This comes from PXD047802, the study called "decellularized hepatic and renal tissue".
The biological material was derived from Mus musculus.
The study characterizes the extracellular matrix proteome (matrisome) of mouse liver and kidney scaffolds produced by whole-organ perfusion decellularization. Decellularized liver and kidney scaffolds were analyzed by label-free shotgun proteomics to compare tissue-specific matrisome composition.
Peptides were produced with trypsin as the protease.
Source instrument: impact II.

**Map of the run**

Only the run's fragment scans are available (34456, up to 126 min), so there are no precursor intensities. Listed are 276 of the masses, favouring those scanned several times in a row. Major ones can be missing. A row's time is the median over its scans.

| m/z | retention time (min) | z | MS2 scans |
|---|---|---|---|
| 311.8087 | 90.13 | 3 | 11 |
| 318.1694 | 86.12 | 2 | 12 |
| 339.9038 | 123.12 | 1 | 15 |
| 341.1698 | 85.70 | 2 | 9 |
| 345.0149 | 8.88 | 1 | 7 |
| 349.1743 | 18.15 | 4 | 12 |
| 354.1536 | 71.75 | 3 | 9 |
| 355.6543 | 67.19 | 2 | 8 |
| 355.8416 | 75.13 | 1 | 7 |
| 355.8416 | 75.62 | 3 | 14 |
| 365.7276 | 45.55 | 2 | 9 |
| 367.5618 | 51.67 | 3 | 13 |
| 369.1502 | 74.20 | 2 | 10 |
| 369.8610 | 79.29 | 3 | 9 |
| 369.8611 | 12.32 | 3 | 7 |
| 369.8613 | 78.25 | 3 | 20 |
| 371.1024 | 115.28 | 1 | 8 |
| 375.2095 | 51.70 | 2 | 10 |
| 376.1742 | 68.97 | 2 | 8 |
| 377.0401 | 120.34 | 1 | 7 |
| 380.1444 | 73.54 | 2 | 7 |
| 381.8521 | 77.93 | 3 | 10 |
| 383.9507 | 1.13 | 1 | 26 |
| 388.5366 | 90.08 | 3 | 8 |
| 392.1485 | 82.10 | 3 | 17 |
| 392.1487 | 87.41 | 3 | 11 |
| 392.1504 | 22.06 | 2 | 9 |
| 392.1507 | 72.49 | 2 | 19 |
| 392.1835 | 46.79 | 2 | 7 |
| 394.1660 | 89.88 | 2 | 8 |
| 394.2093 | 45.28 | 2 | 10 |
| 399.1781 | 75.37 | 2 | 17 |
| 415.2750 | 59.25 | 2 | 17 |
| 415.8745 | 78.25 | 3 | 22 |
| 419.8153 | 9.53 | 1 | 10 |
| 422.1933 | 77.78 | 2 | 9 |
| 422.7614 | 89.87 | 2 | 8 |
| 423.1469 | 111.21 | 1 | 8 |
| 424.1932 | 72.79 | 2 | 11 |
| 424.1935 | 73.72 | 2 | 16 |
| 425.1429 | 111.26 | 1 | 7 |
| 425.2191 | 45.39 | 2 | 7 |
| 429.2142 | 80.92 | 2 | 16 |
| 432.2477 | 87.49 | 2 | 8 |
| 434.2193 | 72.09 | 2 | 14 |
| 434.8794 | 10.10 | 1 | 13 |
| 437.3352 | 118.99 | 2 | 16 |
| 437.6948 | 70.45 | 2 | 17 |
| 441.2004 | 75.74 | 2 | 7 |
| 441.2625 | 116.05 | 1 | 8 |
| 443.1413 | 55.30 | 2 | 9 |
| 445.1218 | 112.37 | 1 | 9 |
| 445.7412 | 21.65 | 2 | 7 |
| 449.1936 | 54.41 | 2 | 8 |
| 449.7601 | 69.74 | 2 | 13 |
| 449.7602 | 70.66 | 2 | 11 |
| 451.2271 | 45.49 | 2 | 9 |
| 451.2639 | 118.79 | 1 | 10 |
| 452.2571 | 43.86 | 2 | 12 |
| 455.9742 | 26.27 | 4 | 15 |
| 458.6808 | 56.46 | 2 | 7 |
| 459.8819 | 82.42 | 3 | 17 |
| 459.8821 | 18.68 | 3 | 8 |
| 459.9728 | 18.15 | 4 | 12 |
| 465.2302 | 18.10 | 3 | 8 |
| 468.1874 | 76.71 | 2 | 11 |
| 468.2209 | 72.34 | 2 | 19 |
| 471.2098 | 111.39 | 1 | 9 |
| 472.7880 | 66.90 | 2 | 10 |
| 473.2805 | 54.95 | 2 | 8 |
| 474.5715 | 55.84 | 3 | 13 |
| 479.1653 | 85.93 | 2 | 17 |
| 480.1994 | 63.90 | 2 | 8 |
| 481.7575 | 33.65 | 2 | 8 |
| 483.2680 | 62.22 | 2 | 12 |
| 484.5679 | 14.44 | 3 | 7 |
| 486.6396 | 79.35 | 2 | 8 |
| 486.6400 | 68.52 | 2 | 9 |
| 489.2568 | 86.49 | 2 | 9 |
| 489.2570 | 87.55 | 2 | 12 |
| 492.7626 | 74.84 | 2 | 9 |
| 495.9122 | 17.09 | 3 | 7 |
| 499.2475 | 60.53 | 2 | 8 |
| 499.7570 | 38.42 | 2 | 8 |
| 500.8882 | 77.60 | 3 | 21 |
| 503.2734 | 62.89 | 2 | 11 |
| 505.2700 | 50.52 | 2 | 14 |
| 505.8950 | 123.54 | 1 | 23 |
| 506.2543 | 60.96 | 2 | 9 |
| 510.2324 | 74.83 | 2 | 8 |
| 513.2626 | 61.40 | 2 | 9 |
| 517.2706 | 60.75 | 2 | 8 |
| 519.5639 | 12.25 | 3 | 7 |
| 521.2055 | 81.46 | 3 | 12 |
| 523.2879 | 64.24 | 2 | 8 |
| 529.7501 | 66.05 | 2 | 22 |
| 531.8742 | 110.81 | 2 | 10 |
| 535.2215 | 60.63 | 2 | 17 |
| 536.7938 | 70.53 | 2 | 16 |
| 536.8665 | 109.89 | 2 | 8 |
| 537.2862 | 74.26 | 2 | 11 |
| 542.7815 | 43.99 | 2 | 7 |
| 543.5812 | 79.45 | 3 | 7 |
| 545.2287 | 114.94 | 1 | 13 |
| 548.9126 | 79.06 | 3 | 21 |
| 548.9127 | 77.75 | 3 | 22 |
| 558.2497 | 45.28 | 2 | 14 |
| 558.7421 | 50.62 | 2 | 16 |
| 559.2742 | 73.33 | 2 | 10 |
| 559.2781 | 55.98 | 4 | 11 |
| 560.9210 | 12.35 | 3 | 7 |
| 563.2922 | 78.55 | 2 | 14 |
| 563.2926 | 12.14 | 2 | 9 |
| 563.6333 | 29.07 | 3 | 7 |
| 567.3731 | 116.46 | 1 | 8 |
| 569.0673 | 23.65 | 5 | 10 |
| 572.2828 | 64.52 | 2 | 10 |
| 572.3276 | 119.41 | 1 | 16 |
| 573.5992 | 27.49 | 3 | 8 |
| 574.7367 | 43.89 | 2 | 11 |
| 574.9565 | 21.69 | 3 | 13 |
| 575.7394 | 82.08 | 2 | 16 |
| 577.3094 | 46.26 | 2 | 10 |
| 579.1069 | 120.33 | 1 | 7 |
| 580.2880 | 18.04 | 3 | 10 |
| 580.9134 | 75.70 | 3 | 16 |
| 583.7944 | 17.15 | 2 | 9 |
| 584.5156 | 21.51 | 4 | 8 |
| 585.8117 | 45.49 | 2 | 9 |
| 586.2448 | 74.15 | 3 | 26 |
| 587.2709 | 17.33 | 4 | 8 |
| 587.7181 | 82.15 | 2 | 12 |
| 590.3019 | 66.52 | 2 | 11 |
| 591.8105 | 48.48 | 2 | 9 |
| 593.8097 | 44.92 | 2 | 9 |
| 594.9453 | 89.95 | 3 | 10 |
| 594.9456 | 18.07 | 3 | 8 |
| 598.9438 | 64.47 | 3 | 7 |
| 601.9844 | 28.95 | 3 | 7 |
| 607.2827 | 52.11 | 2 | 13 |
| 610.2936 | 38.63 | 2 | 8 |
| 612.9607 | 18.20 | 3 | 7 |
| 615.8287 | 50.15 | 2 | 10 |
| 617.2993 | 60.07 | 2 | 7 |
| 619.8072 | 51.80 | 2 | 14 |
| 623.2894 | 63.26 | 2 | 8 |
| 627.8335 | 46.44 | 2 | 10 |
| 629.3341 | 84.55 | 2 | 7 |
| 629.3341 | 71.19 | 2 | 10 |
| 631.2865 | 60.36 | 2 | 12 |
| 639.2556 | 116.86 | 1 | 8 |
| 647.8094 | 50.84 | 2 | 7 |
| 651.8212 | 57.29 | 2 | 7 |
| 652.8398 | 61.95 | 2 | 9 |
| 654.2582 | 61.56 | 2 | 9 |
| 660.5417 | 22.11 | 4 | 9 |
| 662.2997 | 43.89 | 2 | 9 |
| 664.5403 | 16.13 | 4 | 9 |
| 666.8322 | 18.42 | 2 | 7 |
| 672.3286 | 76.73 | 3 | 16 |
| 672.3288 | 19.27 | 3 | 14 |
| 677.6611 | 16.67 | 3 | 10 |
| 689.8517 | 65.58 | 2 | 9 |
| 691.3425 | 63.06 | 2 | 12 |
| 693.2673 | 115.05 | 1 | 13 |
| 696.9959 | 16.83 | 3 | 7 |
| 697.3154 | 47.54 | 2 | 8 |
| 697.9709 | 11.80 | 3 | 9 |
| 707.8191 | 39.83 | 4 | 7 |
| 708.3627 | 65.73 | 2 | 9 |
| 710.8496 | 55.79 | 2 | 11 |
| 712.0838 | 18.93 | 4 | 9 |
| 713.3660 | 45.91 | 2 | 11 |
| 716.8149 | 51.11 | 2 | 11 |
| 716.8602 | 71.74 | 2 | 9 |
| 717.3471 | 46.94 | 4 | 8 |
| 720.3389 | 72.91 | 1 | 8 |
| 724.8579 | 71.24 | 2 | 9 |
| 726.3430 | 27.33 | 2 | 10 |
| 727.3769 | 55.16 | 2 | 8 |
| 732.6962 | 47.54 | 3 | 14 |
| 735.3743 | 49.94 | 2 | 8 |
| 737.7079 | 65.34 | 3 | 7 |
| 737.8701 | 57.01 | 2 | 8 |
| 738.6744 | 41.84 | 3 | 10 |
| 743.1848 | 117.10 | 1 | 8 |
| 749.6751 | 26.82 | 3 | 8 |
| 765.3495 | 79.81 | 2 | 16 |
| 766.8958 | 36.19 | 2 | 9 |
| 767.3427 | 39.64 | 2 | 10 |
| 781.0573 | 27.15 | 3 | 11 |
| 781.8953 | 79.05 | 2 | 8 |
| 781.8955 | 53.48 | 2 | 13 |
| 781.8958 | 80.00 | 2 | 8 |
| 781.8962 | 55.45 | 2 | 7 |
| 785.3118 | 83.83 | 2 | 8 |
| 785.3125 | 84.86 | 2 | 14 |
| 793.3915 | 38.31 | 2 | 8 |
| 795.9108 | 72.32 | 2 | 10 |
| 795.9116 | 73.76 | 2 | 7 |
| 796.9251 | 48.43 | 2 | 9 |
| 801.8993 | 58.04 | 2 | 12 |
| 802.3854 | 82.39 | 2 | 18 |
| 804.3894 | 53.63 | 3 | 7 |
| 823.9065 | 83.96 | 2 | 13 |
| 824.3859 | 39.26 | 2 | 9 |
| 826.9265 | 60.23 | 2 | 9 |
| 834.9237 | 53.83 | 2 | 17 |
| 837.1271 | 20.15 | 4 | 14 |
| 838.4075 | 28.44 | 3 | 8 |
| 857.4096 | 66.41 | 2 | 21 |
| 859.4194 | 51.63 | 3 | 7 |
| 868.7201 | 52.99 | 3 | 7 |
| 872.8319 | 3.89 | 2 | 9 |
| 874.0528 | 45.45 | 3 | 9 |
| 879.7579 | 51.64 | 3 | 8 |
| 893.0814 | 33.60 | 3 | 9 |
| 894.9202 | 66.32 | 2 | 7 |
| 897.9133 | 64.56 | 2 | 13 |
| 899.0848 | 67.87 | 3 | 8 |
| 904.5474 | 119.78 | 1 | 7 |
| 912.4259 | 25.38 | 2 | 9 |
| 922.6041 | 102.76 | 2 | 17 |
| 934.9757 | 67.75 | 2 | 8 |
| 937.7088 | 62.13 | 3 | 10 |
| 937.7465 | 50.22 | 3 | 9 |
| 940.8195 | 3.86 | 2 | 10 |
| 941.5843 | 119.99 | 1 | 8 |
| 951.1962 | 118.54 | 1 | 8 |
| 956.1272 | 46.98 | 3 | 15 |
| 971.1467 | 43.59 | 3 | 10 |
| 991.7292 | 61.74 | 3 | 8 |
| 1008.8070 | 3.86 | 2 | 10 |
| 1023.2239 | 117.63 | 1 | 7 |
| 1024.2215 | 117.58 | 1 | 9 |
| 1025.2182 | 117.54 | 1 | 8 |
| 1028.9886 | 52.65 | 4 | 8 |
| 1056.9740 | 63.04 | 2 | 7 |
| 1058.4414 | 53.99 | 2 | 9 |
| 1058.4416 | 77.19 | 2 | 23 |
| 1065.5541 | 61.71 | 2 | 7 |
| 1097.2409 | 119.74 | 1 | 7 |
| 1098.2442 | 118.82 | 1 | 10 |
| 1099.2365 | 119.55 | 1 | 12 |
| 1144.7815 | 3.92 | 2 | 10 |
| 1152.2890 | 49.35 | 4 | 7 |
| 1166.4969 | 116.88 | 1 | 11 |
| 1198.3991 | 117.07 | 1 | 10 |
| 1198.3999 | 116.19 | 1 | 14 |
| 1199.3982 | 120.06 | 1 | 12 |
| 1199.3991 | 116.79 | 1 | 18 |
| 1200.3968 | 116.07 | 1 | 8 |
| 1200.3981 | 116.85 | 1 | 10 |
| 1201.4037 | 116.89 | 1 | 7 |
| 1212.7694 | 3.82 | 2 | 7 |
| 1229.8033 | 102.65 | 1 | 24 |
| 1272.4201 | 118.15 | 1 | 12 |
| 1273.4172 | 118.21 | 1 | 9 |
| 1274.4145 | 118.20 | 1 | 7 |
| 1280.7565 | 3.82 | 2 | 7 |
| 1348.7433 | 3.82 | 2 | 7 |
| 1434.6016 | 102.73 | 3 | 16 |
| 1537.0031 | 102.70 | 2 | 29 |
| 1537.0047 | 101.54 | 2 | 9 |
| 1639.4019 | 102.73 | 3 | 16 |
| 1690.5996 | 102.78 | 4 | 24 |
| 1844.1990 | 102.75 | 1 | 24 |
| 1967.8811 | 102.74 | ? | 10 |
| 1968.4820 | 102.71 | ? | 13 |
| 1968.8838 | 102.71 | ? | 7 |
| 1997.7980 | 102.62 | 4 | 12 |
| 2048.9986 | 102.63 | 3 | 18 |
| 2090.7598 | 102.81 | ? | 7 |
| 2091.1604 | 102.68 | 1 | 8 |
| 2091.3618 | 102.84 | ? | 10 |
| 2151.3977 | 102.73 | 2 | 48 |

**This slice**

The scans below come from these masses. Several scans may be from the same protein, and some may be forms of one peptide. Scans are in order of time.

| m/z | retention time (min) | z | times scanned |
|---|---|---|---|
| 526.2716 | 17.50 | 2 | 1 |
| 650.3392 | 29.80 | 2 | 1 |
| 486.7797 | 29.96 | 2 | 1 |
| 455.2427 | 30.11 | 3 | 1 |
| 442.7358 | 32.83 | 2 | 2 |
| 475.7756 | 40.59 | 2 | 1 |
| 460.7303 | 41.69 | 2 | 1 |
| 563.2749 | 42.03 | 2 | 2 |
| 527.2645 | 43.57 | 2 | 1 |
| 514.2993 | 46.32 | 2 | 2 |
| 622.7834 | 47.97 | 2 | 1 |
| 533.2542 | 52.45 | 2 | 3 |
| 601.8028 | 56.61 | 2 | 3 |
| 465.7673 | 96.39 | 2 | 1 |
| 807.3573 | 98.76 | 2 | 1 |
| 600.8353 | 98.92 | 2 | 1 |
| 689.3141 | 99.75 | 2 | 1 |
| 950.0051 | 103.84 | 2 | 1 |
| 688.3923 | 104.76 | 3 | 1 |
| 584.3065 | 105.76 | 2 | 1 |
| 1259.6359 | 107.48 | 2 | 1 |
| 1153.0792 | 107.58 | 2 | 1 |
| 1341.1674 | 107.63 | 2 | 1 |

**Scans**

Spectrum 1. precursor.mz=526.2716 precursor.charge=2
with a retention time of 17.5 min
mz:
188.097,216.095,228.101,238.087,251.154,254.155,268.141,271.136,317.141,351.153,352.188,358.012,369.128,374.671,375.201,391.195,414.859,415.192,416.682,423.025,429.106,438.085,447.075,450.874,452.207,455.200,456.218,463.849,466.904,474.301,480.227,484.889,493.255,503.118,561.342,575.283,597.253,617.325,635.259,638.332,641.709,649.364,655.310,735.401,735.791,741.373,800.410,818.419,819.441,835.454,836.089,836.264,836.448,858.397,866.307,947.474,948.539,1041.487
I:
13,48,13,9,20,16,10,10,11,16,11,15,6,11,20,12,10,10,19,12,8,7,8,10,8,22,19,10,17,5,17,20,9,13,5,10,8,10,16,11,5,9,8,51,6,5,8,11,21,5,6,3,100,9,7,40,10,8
Candidates:
1. SQTSSSVSLR: long shot, 30%
Interpreted peaks: y4 at 474.30, y5 at 561.34, y7 at 735.40, y8 at 836.45, b2 at 216.10, b3 at 317.14, y9-17 at 947.47

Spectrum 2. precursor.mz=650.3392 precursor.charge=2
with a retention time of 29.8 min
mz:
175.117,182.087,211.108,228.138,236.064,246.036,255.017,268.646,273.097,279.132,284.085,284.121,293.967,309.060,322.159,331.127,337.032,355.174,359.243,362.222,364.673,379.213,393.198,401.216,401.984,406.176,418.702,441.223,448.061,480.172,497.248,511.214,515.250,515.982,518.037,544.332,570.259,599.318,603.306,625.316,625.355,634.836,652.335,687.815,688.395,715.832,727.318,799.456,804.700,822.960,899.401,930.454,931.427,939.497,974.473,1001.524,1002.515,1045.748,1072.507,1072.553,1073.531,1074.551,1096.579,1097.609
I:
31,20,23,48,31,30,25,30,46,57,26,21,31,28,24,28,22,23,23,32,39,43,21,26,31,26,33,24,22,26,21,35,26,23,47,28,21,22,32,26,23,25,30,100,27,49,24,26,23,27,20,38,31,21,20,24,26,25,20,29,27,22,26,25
Candidates:
1. VQAAEDAAGQALR: long shot, 35%
Interpreted peaks: y1 at 175.12, y3 at 359.24, y5 at 544.33, y8^2 at 401.22, y9 at 930.45, y10 at 1001.52, y11 at 1072.55, b2 at 228.14, b2-17 at 211.11

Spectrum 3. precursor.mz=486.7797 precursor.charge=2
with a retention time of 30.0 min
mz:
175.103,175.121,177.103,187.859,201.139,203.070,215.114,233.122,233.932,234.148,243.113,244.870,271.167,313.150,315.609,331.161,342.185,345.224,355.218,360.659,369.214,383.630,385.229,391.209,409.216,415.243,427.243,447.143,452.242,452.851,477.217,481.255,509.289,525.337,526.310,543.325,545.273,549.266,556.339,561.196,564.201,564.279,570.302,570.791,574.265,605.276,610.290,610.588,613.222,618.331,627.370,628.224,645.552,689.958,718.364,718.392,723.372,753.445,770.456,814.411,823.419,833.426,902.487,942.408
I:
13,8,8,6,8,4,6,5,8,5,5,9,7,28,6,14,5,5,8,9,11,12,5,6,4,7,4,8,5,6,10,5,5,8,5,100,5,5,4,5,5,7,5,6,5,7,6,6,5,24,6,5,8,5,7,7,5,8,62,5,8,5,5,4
Candidates:
1. TTQVPTLGR: very likely, 95%
Interpreted peaks: y1 at 175.12, y3 at 345.22, y5 at 543.33, y7 at 770.46, b3 at 331.16, y2-17 at 215.11, y8-18^2 at 427.24, b3-18 at 313.15, internal-PTLG at 369.21

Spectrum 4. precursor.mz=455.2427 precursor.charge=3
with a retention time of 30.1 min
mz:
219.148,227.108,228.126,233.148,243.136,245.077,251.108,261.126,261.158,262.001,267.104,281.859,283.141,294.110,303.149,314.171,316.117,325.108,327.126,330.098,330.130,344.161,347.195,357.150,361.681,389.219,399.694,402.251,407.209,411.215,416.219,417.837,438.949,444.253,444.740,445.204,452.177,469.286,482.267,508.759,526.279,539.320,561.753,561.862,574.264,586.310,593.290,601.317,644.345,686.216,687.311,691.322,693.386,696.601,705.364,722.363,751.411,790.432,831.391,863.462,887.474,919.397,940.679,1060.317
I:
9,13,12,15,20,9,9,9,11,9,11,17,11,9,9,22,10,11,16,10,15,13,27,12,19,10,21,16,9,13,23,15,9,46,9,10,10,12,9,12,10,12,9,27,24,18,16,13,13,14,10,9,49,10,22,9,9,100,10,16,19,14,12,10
Candidates:
1. ELAYPPPGQVHR: toss-up, 60%
Interpreted peaks: y6 at 693.39, y6^2 at 347.20, y7 at 790.43, y8 at 887.47, y8^2 at 444.25, b2 at 243.14, b3 at 314.17, b11-18^2 at 586.31, internal-PGQ at 283.14

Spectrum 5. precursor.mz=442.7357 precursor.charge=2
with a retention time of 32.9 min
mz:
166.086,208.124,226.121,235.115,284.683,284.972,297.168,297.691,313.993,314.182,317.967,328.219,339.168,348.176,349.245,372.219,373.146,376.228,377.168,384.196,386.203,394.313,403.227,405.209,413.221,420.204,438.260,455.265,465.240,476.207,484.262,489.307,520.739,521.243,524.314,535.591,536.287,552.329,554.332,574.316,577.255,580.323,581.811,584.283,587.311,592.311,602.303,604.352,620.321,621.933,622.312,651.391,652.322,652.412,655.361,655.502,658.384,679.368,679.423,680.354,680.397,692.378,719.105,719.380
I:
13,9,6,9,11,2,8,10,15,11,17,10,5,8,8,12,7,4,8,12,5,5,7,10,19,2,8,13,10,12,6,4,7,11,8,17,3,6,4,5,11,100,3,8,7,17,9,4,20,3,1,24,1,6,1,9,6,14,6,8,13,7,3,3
Candidates:
1. HPQGTVVF: toss-up, 60%
Interpreted peaks: y1 at 166.09, b2 at 235.12, b4 at 420.20, b5 at 521.24, b6 at 620.32, b7 at 719.38, b6-18 at 602.30

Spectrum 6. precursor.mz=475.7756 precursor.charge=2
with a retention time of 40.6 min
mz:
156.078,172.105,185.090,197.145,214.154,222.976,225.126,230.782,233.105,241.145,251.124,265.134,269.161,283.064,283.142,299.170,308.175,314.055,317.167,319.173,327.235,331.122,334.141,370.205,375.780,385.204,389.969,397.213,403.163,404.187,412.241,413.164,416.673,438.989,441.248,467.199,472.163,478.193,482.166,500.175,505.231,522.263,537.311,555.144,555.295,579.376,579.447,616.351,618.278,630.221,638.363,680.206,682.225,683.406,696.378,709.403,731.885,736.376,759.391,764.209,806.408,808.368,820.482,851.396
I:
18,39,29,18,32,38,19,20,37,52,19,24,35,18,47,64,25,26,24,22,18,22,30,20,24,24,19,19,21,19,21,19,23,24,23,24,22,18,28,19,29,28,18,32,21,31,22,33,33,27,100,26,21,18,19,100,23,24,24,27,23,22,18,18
Candidates:
1. LQAAGIQLH: near certain, 99%
Interpreted peaks: y1 at 156.08, y2 at 269.16, y6 at 638.36, y7 at 709.40, b5 at 441.25, b2-17 at 225.13, b6-17 at 537.31, a2 at 214.15

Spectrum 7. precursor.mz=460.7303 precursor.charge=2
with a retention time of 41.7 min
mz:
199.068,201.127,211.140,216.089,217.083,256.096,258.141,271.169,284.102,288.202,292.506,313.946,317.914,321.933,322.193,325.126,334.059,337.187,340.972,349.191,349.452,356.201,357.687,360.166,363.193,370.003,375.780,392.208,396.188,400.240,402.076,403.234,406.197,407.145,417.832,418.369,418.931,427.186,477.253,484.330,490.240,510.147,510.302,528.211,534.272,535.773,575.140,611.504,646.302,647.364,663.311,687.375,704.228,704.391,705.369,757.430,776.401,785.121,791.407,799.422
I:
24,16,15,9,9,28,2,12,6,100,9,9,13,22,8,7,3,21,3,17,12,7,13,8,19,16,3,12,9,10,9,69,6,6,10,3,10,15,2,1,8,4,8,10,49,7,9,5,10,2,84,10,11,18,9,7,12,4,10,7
Candidates:
1. ESGLMDLR: near certain, 99%
Interpreted peaks: y2 at 288.20, y3 at 403.23, y4 at 534.27, y5 at 647.36, y7 at 791.41, b2 at 217.08, b2-18 at 199.07, b3-18 at 256.10

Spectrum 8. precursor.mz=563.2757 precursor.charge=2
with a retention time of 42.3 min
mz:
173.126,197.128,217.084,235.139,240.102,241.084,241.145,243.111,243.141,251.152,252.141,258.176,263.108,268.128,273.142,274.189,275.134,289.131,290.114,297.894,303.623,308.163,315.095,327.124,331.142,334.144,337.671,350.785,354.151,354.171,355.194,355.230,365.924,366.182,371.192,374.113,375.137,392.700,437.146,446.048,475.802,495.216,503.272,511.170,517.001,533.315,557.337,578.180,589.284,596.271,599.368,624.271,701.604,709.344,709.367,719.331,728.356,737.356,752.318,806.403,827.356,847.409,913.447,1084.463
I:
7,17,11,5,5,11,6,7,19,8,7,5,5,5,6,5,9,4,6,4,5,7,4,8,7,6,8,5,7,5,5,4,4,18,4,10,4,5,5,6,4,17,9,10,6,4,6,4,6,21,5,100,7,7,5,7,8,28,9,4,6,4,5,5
Candidates:
1. LHDEEIQEL: very likely, 95%
Interpreted peaks: b2 at 251.15, b3 at 366.18, b5 at 624.27, b6 at 737.36, y2-18 at 243.14, b7-18 at 847.41, a5 at 596.27

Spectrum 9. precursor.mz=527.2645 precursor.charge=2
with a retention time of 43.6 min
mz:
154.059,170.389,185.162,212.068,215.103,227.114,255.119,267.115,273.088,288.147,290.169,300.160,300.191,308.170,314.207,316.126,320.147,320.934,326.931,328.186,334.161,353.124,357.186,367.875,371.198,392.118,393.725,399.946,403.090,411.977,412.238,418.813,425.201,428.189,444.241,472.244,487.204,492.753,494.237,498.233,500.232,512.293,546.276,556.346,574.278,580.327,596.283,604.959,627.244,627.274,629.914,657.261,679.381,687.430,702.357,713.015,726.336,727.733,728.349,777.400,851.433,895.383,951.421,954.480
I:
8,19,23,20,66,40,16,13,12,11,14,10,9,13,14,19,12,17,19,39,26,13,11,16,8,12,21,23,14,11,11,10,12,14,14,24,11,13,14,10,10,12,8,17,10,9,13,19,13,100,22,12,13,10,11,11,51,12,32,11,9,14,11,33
Candidates:
1. VDLVEAAEAH: near certain, 99%
Interpreted peaks: y2 at 227.11, y5 at 498.23, y6 at 627.27, y7 at 726.34, b2 at 215.10, b3 at 328.19, a3 at 300.19

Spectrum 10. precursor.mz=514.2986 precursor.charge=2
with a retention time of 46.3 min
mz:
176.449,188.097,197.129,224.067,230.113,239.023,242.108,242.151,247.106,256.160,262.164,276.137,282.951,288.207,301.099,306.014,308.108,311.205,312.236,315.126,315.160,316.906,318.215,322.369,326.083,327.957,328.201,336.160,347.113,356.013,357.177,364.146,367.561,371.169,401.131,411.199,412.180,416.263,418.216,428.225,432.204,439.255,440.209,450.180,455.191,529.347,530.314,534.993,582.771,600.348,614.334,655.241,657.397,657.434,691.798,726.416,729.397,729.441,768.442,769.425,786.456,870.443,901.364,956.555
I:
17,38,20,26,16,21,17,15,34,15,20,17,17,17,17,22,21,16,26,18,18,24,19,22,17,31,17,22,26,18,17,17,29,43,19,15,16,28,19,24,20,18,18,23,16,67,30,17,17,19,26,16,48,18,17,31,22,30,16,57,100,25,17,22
Candidates:
1. AGLEQLQIR: near certain, 99%
Interpreted peaks: y2 at 288.21, y3 at 416.26, y4 at 529.35, y6 at 786.46, y8 at 956.56, b3 at 242.15, y6-18 at 768.44, y6-17 at 769.43

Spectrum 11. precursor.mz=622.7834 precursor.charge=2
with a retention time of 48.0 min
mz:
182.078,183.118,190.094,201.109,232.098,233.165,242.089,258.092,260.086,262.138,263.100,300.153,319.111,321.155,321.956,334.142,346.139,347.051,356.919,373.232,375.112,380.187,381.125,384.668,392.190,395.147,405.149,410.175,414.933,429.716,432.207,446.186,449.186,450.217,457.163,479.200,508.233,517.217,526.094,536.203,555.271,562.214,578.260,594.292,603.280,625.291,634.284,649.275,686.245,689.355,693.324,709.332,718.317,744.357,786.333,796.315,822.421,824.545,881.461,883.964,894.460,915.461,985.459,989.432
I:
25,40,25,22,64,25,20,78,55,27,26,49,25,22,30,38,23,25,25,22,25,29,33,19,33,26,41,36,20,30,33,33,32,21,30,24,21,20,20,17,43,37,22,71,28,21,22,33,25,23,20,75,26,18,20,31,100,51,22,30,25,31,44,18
Candidates:
1. DGSYLDGSGFAR: toss-up, 55%
Interpreted peaks: y6 at 594.29, y7 at 709.33, y8 at 822.42, y9 at 985.46, b3 at 260.09

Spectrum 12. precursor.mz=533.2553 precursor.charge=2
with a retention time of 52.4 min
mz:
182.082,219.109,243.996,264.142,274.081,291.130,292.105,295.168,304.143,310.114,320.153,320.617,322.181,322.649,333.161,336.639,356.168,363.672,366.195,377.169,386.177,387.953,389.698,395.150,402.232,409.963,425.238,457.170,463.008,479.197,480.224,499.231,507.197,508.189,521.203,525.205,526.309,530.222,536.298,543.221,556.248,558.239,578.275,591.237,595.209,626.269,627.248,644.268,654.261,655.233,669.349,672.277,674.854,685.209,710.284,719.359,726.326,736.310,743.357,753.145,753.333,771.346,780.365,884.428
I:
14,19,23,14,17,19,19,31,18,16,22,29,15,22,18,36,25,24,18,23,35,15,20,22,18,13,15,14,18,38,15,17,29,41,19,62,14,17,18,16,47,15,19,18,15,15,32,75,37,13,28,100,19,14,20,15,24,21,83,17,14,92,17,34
Candidates:
1. NTGDHFVLY: very likely, 90%
Interpreted peaks: y1 at 182.08, y2 at 295.17, b5 at 525.21, b6 at 672.28, b6^2 at 336.64, b7 at 771.35, b7^2 at 386.18, b8 at 884.43, b5-18 at 507.20, b6-18 at 654.26, b7-18 at 753.33, b7-18^2 at 377.17, internal-GDH at 310.11, internal-DHFV at 499.23

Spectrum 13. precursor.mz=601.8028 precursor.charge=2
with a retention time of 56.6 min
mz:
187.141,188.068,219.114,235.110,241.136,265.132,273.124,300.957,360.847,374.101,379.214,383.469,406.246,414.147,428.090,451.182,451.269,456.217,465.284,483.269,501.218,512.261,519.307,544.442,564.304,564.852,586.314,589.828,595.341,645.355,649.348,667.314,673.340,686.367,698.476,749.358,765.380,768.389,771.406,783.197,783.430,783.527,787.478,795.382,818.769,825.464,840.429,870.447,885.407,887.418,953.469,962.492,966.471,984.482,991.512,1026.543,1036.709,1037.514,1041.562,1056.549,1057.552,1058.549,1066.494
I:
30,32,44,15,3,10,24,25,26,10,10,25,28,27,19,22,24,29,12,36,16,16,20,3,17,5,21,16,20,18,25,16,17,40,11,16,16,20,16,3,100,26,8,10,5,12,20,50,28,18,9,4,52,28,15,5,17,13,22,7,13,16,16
Candidates:
1. FANSPRPDLW: near certain, 99%
Interpreted peaks: y5 at 686.37, y6 at 783.43, y7 at 870.45, y8 at 984.48, b2 at 219.11, b6 at 673.34, b8 at 885.41, y8-18 at 966.47, y9-18 at 1037.51

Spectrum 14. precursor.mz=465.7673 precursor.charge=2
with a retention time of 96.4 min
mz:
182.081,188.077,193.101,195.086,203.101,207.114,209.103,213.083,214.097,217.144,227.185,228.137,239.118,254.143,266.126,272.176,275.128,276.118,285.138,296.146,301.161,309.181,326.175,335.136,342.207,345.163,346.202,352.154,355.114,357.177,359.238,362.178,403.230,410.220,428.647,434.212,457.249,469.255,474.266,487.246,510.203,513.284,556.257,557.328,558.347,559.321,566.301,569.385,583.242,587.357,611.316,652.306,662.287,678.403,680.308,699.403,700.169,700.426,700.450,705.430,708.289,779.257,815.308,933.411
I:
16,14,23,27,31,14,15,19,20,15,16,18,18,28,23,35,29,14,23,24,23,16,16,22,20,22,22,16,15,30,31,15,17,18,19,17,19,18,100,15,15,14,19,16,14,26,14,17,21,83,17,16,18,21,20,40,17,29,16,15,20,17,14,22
Candidates:
1. ETLLDAIR: likely, 75%
Interpreted peaks: y3 at 359.24, y4 at 474.27, y5 at 587.36, y6 at 700.43, y3-17 at 342.21, b2-18 at 213.08, b3-18 at 326.18, a2 at 203.10, precursor-17^2 at 457.25

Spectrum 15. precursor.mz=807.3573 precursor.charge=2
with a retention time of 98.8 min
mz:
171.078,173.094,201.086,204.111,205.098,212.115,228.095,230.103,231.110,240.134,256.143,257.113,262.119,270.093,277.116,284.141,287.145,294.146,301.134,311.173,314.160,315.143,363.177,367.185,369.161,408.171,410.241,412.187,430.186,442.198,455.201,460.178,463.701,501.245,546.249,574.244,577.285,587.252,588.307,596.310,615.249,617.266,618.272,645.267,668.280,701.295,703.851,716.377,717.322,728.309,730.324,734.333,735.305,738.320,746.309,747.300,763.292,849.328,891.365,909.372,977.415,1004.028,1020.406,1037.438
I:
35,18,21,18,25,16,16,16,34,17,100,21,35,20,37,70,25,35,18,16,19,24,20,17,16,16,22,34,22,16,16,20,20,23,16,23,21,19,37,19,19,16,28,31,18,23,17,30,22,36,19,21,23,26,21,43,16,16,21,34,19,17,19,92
Candidates:
1. STDFGHTYQPWQF: likely, 70%
Interpreted peaks: y2 at 294.15, y4 at 577.29, b6 at 645.27, b7 at 746.31, b8 at 909.37, b9 at 1037.44, y2-17 at 277.12, b2-18 at 171.08, b7-18 at 728.31, b8-18 at 891.37, b9-17 at 1020.41, a6 at 617.27

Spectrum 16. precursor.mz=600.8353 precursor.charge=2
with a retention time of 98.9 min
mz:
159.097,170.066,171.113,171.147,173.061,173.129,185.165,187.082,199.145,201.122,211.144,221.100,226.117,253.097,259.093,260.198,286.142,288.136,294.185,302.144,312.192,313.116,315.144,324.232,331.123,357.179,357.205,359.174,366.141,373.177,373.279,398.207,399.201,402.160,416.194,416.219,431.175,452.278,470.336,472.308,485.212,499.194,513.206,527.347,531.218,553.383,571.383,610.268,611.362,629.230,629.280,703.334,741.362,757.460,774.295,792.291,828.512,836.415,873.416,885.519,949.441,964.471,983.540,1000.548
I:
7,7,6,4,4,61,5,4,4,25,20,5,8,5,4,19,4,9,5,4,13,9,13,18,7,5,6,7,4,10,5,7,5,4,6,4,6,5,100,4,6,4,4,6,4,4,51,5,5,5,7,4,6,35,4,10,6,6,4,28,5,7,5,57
Candidates:
1. SLDGAWTPLLK: near certain, 99%
Interpreted peaks: y2 at 260.20, y3 at 373.28, y4 at 470.34, y5 at 571.38, y6 at 757.46, y7 at 828.51, y8 at 885.52, y9 at 1000.55, b2 at 201.12, b4 at 373.18, a2 at 173.13, internal-PL at 211.14, internal-LDG at 286.14, internal-WT at 288.14, internal-TPL at 312.19, internal-GAW at 315.14, internal-LDGA at 357.18, internal-AWT at 359.17, internal-GAWT at 416.19

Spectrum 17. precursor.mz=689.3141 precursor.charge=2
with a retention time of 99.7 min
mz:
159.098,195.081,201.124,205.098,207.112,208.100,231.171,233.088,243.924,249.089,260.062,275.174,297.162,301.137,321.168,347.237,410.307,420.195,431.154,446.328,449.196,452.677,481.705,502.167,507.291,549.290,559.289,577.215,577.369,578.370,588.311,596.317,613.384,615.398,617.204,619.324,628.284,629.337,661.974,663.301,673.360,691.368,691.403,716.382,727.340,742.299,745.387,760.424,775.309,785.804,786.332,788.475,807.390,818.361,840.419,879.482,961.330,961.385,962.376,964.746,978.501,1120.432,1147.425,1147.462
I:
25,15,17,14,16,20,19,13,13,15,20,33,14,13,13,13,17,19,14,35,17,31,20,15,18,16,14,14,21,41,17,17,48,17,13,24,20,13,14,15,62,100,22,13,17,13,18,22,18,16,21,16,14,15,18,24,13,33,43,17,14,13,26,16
Candidates:
1. HEFVDM[Oxidation]EGWVL: long shot, 35%
Interpreted peaks: y2 at 231.17, b5 at 628.28, b6 at 775.31, b7^2 at 452.68, b8 at 961.39, b9 at 1147.46

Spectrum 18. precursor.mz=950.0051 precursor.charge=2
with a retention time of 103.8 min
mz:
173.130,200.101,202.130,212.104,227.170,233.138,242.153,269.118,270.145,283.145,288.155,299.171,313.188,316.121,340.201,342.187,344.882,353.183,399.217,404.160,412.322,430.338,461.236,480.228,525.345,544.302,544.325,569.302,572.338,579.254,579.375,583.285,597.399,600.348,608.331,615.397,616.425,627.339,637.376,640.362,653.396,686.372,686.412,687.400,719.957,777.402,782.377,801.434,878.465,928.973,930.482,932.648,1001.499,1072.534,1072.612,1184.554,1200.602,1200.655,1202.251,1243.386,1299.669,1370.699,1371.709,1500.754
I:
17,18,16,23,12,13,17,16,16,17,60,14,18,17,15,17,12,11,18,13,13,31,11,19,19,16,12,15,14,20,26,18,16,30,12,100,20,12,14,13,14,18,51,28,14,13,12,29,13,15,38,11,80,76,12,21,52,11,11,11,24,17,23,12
Candidates:
1. SSILQAVQAAEDAAGQALR: near certain, 99%
Interpreted peaks: y5 at 544.33, y8 at 801.43, y9 at 930.48, y10 at 1001.50, y11 at 1072.53, y12 at 1200.60, y13 at 1299.67, y14 at 1370.70, b3 at 288.16, b3-18 at 270.15, internal-AAG at 200.10, internal-QAV at 299.17, internal-LQA at 313.19, y14 M+1 at 1371.71

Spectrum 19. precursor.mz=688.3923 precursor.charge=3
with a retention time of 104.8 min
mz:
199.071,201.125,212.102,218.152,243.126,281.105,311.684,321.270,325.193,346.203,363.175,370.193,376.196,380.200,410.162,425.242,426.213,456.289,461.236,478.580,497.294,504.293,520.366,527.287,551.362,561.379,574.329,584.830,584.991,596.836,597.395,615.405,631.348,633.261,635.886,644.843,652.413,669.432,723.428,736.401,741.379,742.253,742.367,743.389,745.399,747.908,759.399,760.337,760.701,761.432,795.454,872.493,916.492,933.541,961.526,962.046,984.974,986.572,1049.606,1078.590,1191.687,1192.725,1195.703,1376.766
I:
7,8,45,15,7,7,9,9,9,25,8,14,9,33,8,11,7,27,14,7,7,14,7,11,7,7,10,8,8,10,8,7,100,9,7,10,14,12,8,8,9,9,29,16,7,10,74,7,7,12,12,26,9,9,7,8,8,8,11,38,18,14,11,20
Candidates:
1. AASLILGHVSELLQGIDQAK: near certain, 99%
Interpreted peaks: y2 at 218.15, y3 at 346.20, y4 at 461.24, y5 at 574.33, y6 at 631.35, y7 at 759.40, y7^2 at 380.20, y8 at 872.49, y14^2 at 747.91, b5 at 456.29, b11 at 1078.59, b12 at 1191.69, y2-17 at 201.13, y7-18 at 741.38, y7-17 at 742.37, y15-18^2 at 795.45, b3-18 at 212.10, b4-18 at 325.19, b6-18 at 551.36

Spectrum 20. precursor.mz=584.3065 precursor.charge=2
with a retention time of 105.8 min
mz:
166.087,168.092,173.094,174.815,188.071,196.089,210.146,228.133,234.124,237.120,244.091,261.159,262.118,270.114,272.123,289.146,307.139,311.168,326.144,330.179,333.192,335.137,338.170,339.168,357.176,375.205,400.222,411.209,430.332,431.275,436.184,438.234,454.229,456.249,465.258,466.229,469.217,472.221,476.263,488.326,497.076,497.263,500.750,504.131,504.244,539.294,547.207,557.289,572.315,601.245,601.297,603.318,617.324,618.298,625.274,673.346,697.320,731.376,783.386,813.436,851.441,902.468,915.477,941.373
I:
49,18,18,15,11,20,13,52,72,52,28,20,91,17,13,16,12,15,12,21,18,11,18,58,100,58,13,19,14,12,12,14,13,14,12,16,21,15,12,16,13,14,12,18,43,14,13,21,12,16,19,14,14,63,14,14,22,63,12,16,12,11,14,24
Candidates:
1. NFLENLVTAF: near certain, 99%
Interpreted peaks: y1 at 166.09, y2 at 237.12, y3 at 338.17, b2 at 262.12, b3 at 375.21, b4 at 504.24, b5 at 618.30, b6 at 731.38, a2 at 234.12, internal-LEN-18 at 339.17, internal-LEN at 357.18, internal-ENLV at 456.25

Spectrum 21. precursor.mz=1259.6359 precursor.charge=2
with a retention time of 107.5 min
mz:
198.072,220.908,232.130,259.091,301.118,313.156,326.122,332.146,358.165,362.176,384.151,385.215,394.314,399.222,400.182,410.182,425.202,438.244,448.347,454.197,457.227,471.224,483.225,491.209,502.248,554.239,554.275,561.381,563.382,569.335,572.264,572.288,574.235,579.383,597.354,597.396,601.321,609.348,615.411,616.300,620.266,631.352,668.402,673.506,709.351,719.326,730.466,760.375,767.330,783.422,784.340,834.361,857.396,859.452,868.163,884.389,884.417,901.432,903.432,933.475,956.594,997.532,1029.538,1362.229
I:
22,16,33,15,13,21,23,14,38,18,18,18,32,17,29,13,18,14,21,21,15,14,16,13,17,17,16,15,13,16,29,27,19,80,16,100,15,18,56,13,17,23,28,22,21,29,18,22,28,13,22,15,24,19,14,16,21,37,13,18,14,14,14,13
Candidates:
1. GENVATTEVADIVGLVDFVEEVNV: toss-up, 60%
Interpreted peaks: y2 at 232.13, b3 at 301.12, b4 at 400.18, b5 at 471.22, b6 at 572.26, b9 at 901.43, b5-17 at 454.20, b8-18 at 784.34, b9-17 at 884.39

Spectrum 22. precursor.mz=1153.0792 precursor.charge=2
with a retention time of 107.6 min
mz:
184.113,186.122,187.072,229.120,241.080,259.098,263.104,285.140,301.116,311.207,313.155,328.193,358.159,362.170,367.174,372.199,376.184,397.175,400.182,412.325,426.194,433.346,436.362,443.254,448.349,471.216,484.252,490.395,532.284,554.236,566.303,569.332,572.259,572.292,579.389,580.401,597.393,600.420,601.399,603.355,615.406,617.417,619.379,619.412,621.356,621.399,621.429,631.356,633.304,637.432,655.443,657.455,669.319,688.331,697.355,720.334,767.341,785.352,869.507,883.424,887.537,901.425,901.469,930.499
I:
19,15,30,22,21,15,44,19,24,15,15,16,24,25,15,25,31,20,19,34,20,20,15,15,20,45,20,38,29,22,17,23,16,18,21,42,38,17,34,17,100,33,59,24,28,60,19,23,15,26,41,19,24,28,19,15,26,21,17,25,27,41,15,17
Candidates:
1. GENVATTEVADIVGLVDFVEEV: toss-up, 40%
Interpreted peaks: b2 at 187.07, b3 at 301.12, b4 at 400.18, b5 at 471.22, b6 at 572.26, b9 at 901.43, y2-18 at 229.12, y3-18 at 358.16, b9-18 at 883.42

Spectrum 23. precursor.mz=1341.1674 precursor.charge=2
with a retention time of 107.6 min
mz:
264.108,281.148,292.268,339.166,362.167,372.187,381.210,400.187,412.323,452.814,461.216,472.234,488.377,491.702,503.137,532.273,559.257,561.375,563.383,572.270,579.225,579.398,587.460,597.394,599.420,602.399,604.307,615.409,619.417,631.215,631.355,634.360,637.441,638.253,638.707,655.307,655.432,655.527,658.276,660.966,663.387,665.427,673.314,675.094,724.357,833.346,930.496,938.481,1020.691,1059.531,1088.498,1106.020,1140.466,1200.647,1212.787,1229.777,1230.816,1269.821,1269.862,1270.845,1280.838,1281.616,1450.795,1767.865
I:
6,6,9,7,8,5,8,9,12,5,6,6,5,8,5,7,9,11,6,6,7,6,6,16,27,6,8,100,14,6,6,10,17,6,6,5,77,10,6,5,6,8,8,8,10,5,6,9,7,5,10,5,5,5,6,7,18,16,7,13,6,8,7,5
Candidates:
1. GENVATTEVADIVGLVDFVEEVNVY: toss-up, 60%
Interpreted peaks: y2 at 281.15, b4 at 400.19, b6 at 572.27, b7 at 673.31, b7-18 at 655.31, b13-18 at 1281.62, a4 at 372.19

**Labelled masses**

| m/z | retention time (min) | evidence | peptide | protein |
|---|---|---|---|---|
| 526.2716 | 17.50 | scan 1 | SQTSSSVSLR (only a guess) | Lama5, if the peptide is right |
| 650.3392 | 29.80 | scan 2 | VQAAEDAAGQALR (only a guess) | Lama5, if the peptide is right |
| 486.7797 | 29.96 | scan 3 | TTQVPTLGR | Lama5 |
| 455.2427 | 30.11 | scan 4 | ELAYPPPGQVHR (uncertain) | Lama5, if the peptide is right |
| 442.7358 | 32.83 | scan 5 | HPQGTVVF (uncertain) | Lama5, if the peptide is right |
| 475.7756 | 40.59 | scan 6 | LQAAGIQLH | Lama5 |
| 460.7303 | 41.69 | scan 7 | ESGLMDLR | Lama5 |
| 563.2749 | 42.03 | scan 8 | LHDEEIQEL | Vim |
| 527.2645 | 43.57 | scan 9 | VDLVEAAEAH | Lama5 |
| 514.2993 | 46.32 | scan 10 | AGLEQLQIR | Lama5 |
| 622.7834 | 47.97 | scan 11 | DGSYLDGSGFAR (uncertain) | Lama5, if the peptide is right |
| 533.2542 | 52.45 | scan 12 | NTGDHFVLY | Lama5 |
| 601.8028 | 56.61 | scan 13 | FANSPRPDLW | Lama5 (or a close relative) |
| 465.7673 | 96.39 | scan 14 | ETLLDAIR (uncertain) | Col14a1, if the peptide is right |
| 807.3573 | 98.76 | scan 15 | STDFGHTYQPWQF (uncertain) | Lama5, if the peptide is right |
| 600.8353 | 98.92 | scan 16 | SLDGAWTPLLK | Lama5 |
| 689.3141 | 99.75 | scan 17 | HEFVDM[Oxidation]EGWVL (only a guess) | Lama5, if the peptide is right |
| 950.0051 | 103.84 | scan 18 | SSILQAVQAAEDAAGQALR | Lama5 |
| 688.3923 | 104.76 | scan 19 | AASLILGHVSELLQGIDQAK | Lama5 |
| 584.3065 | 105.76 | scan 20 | NFLENLVTAF | Col14a1 |
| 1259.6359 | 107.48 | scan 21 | GENVATTEVADIVGLVDFVEEVNV (uncertain) | Slc27a2, if the peptide is right |
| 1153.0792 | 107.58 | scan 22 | GENVATTEVADIVGLVDFVEEV (only a guess) | Slc27a2, if the peptide is right |
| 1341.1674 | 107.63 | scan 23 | GENVATTEVADIVGLVDFVEEVNVY (uncertain) | Slc27a2, if the peptide is right |

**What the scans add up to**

- Scans 3, 6, 7, 9, 10, 12, 13, 16, 18 and 19: 10 peptides of Laminin subunit alpha-5 (Lama5, Q61001). These scans cover residues 166-175, 1295-1303, 1789-1797, 2380-2387, 2434-2453, 2462-2472, 2484-2493, 2528-2546, 2592-2600 and 2780-2788 of its 3718 residues. 1 of the peptides could also come from a close relative. Scans 1, 2, 4, 5, 11, 15 and 17 may belong here too.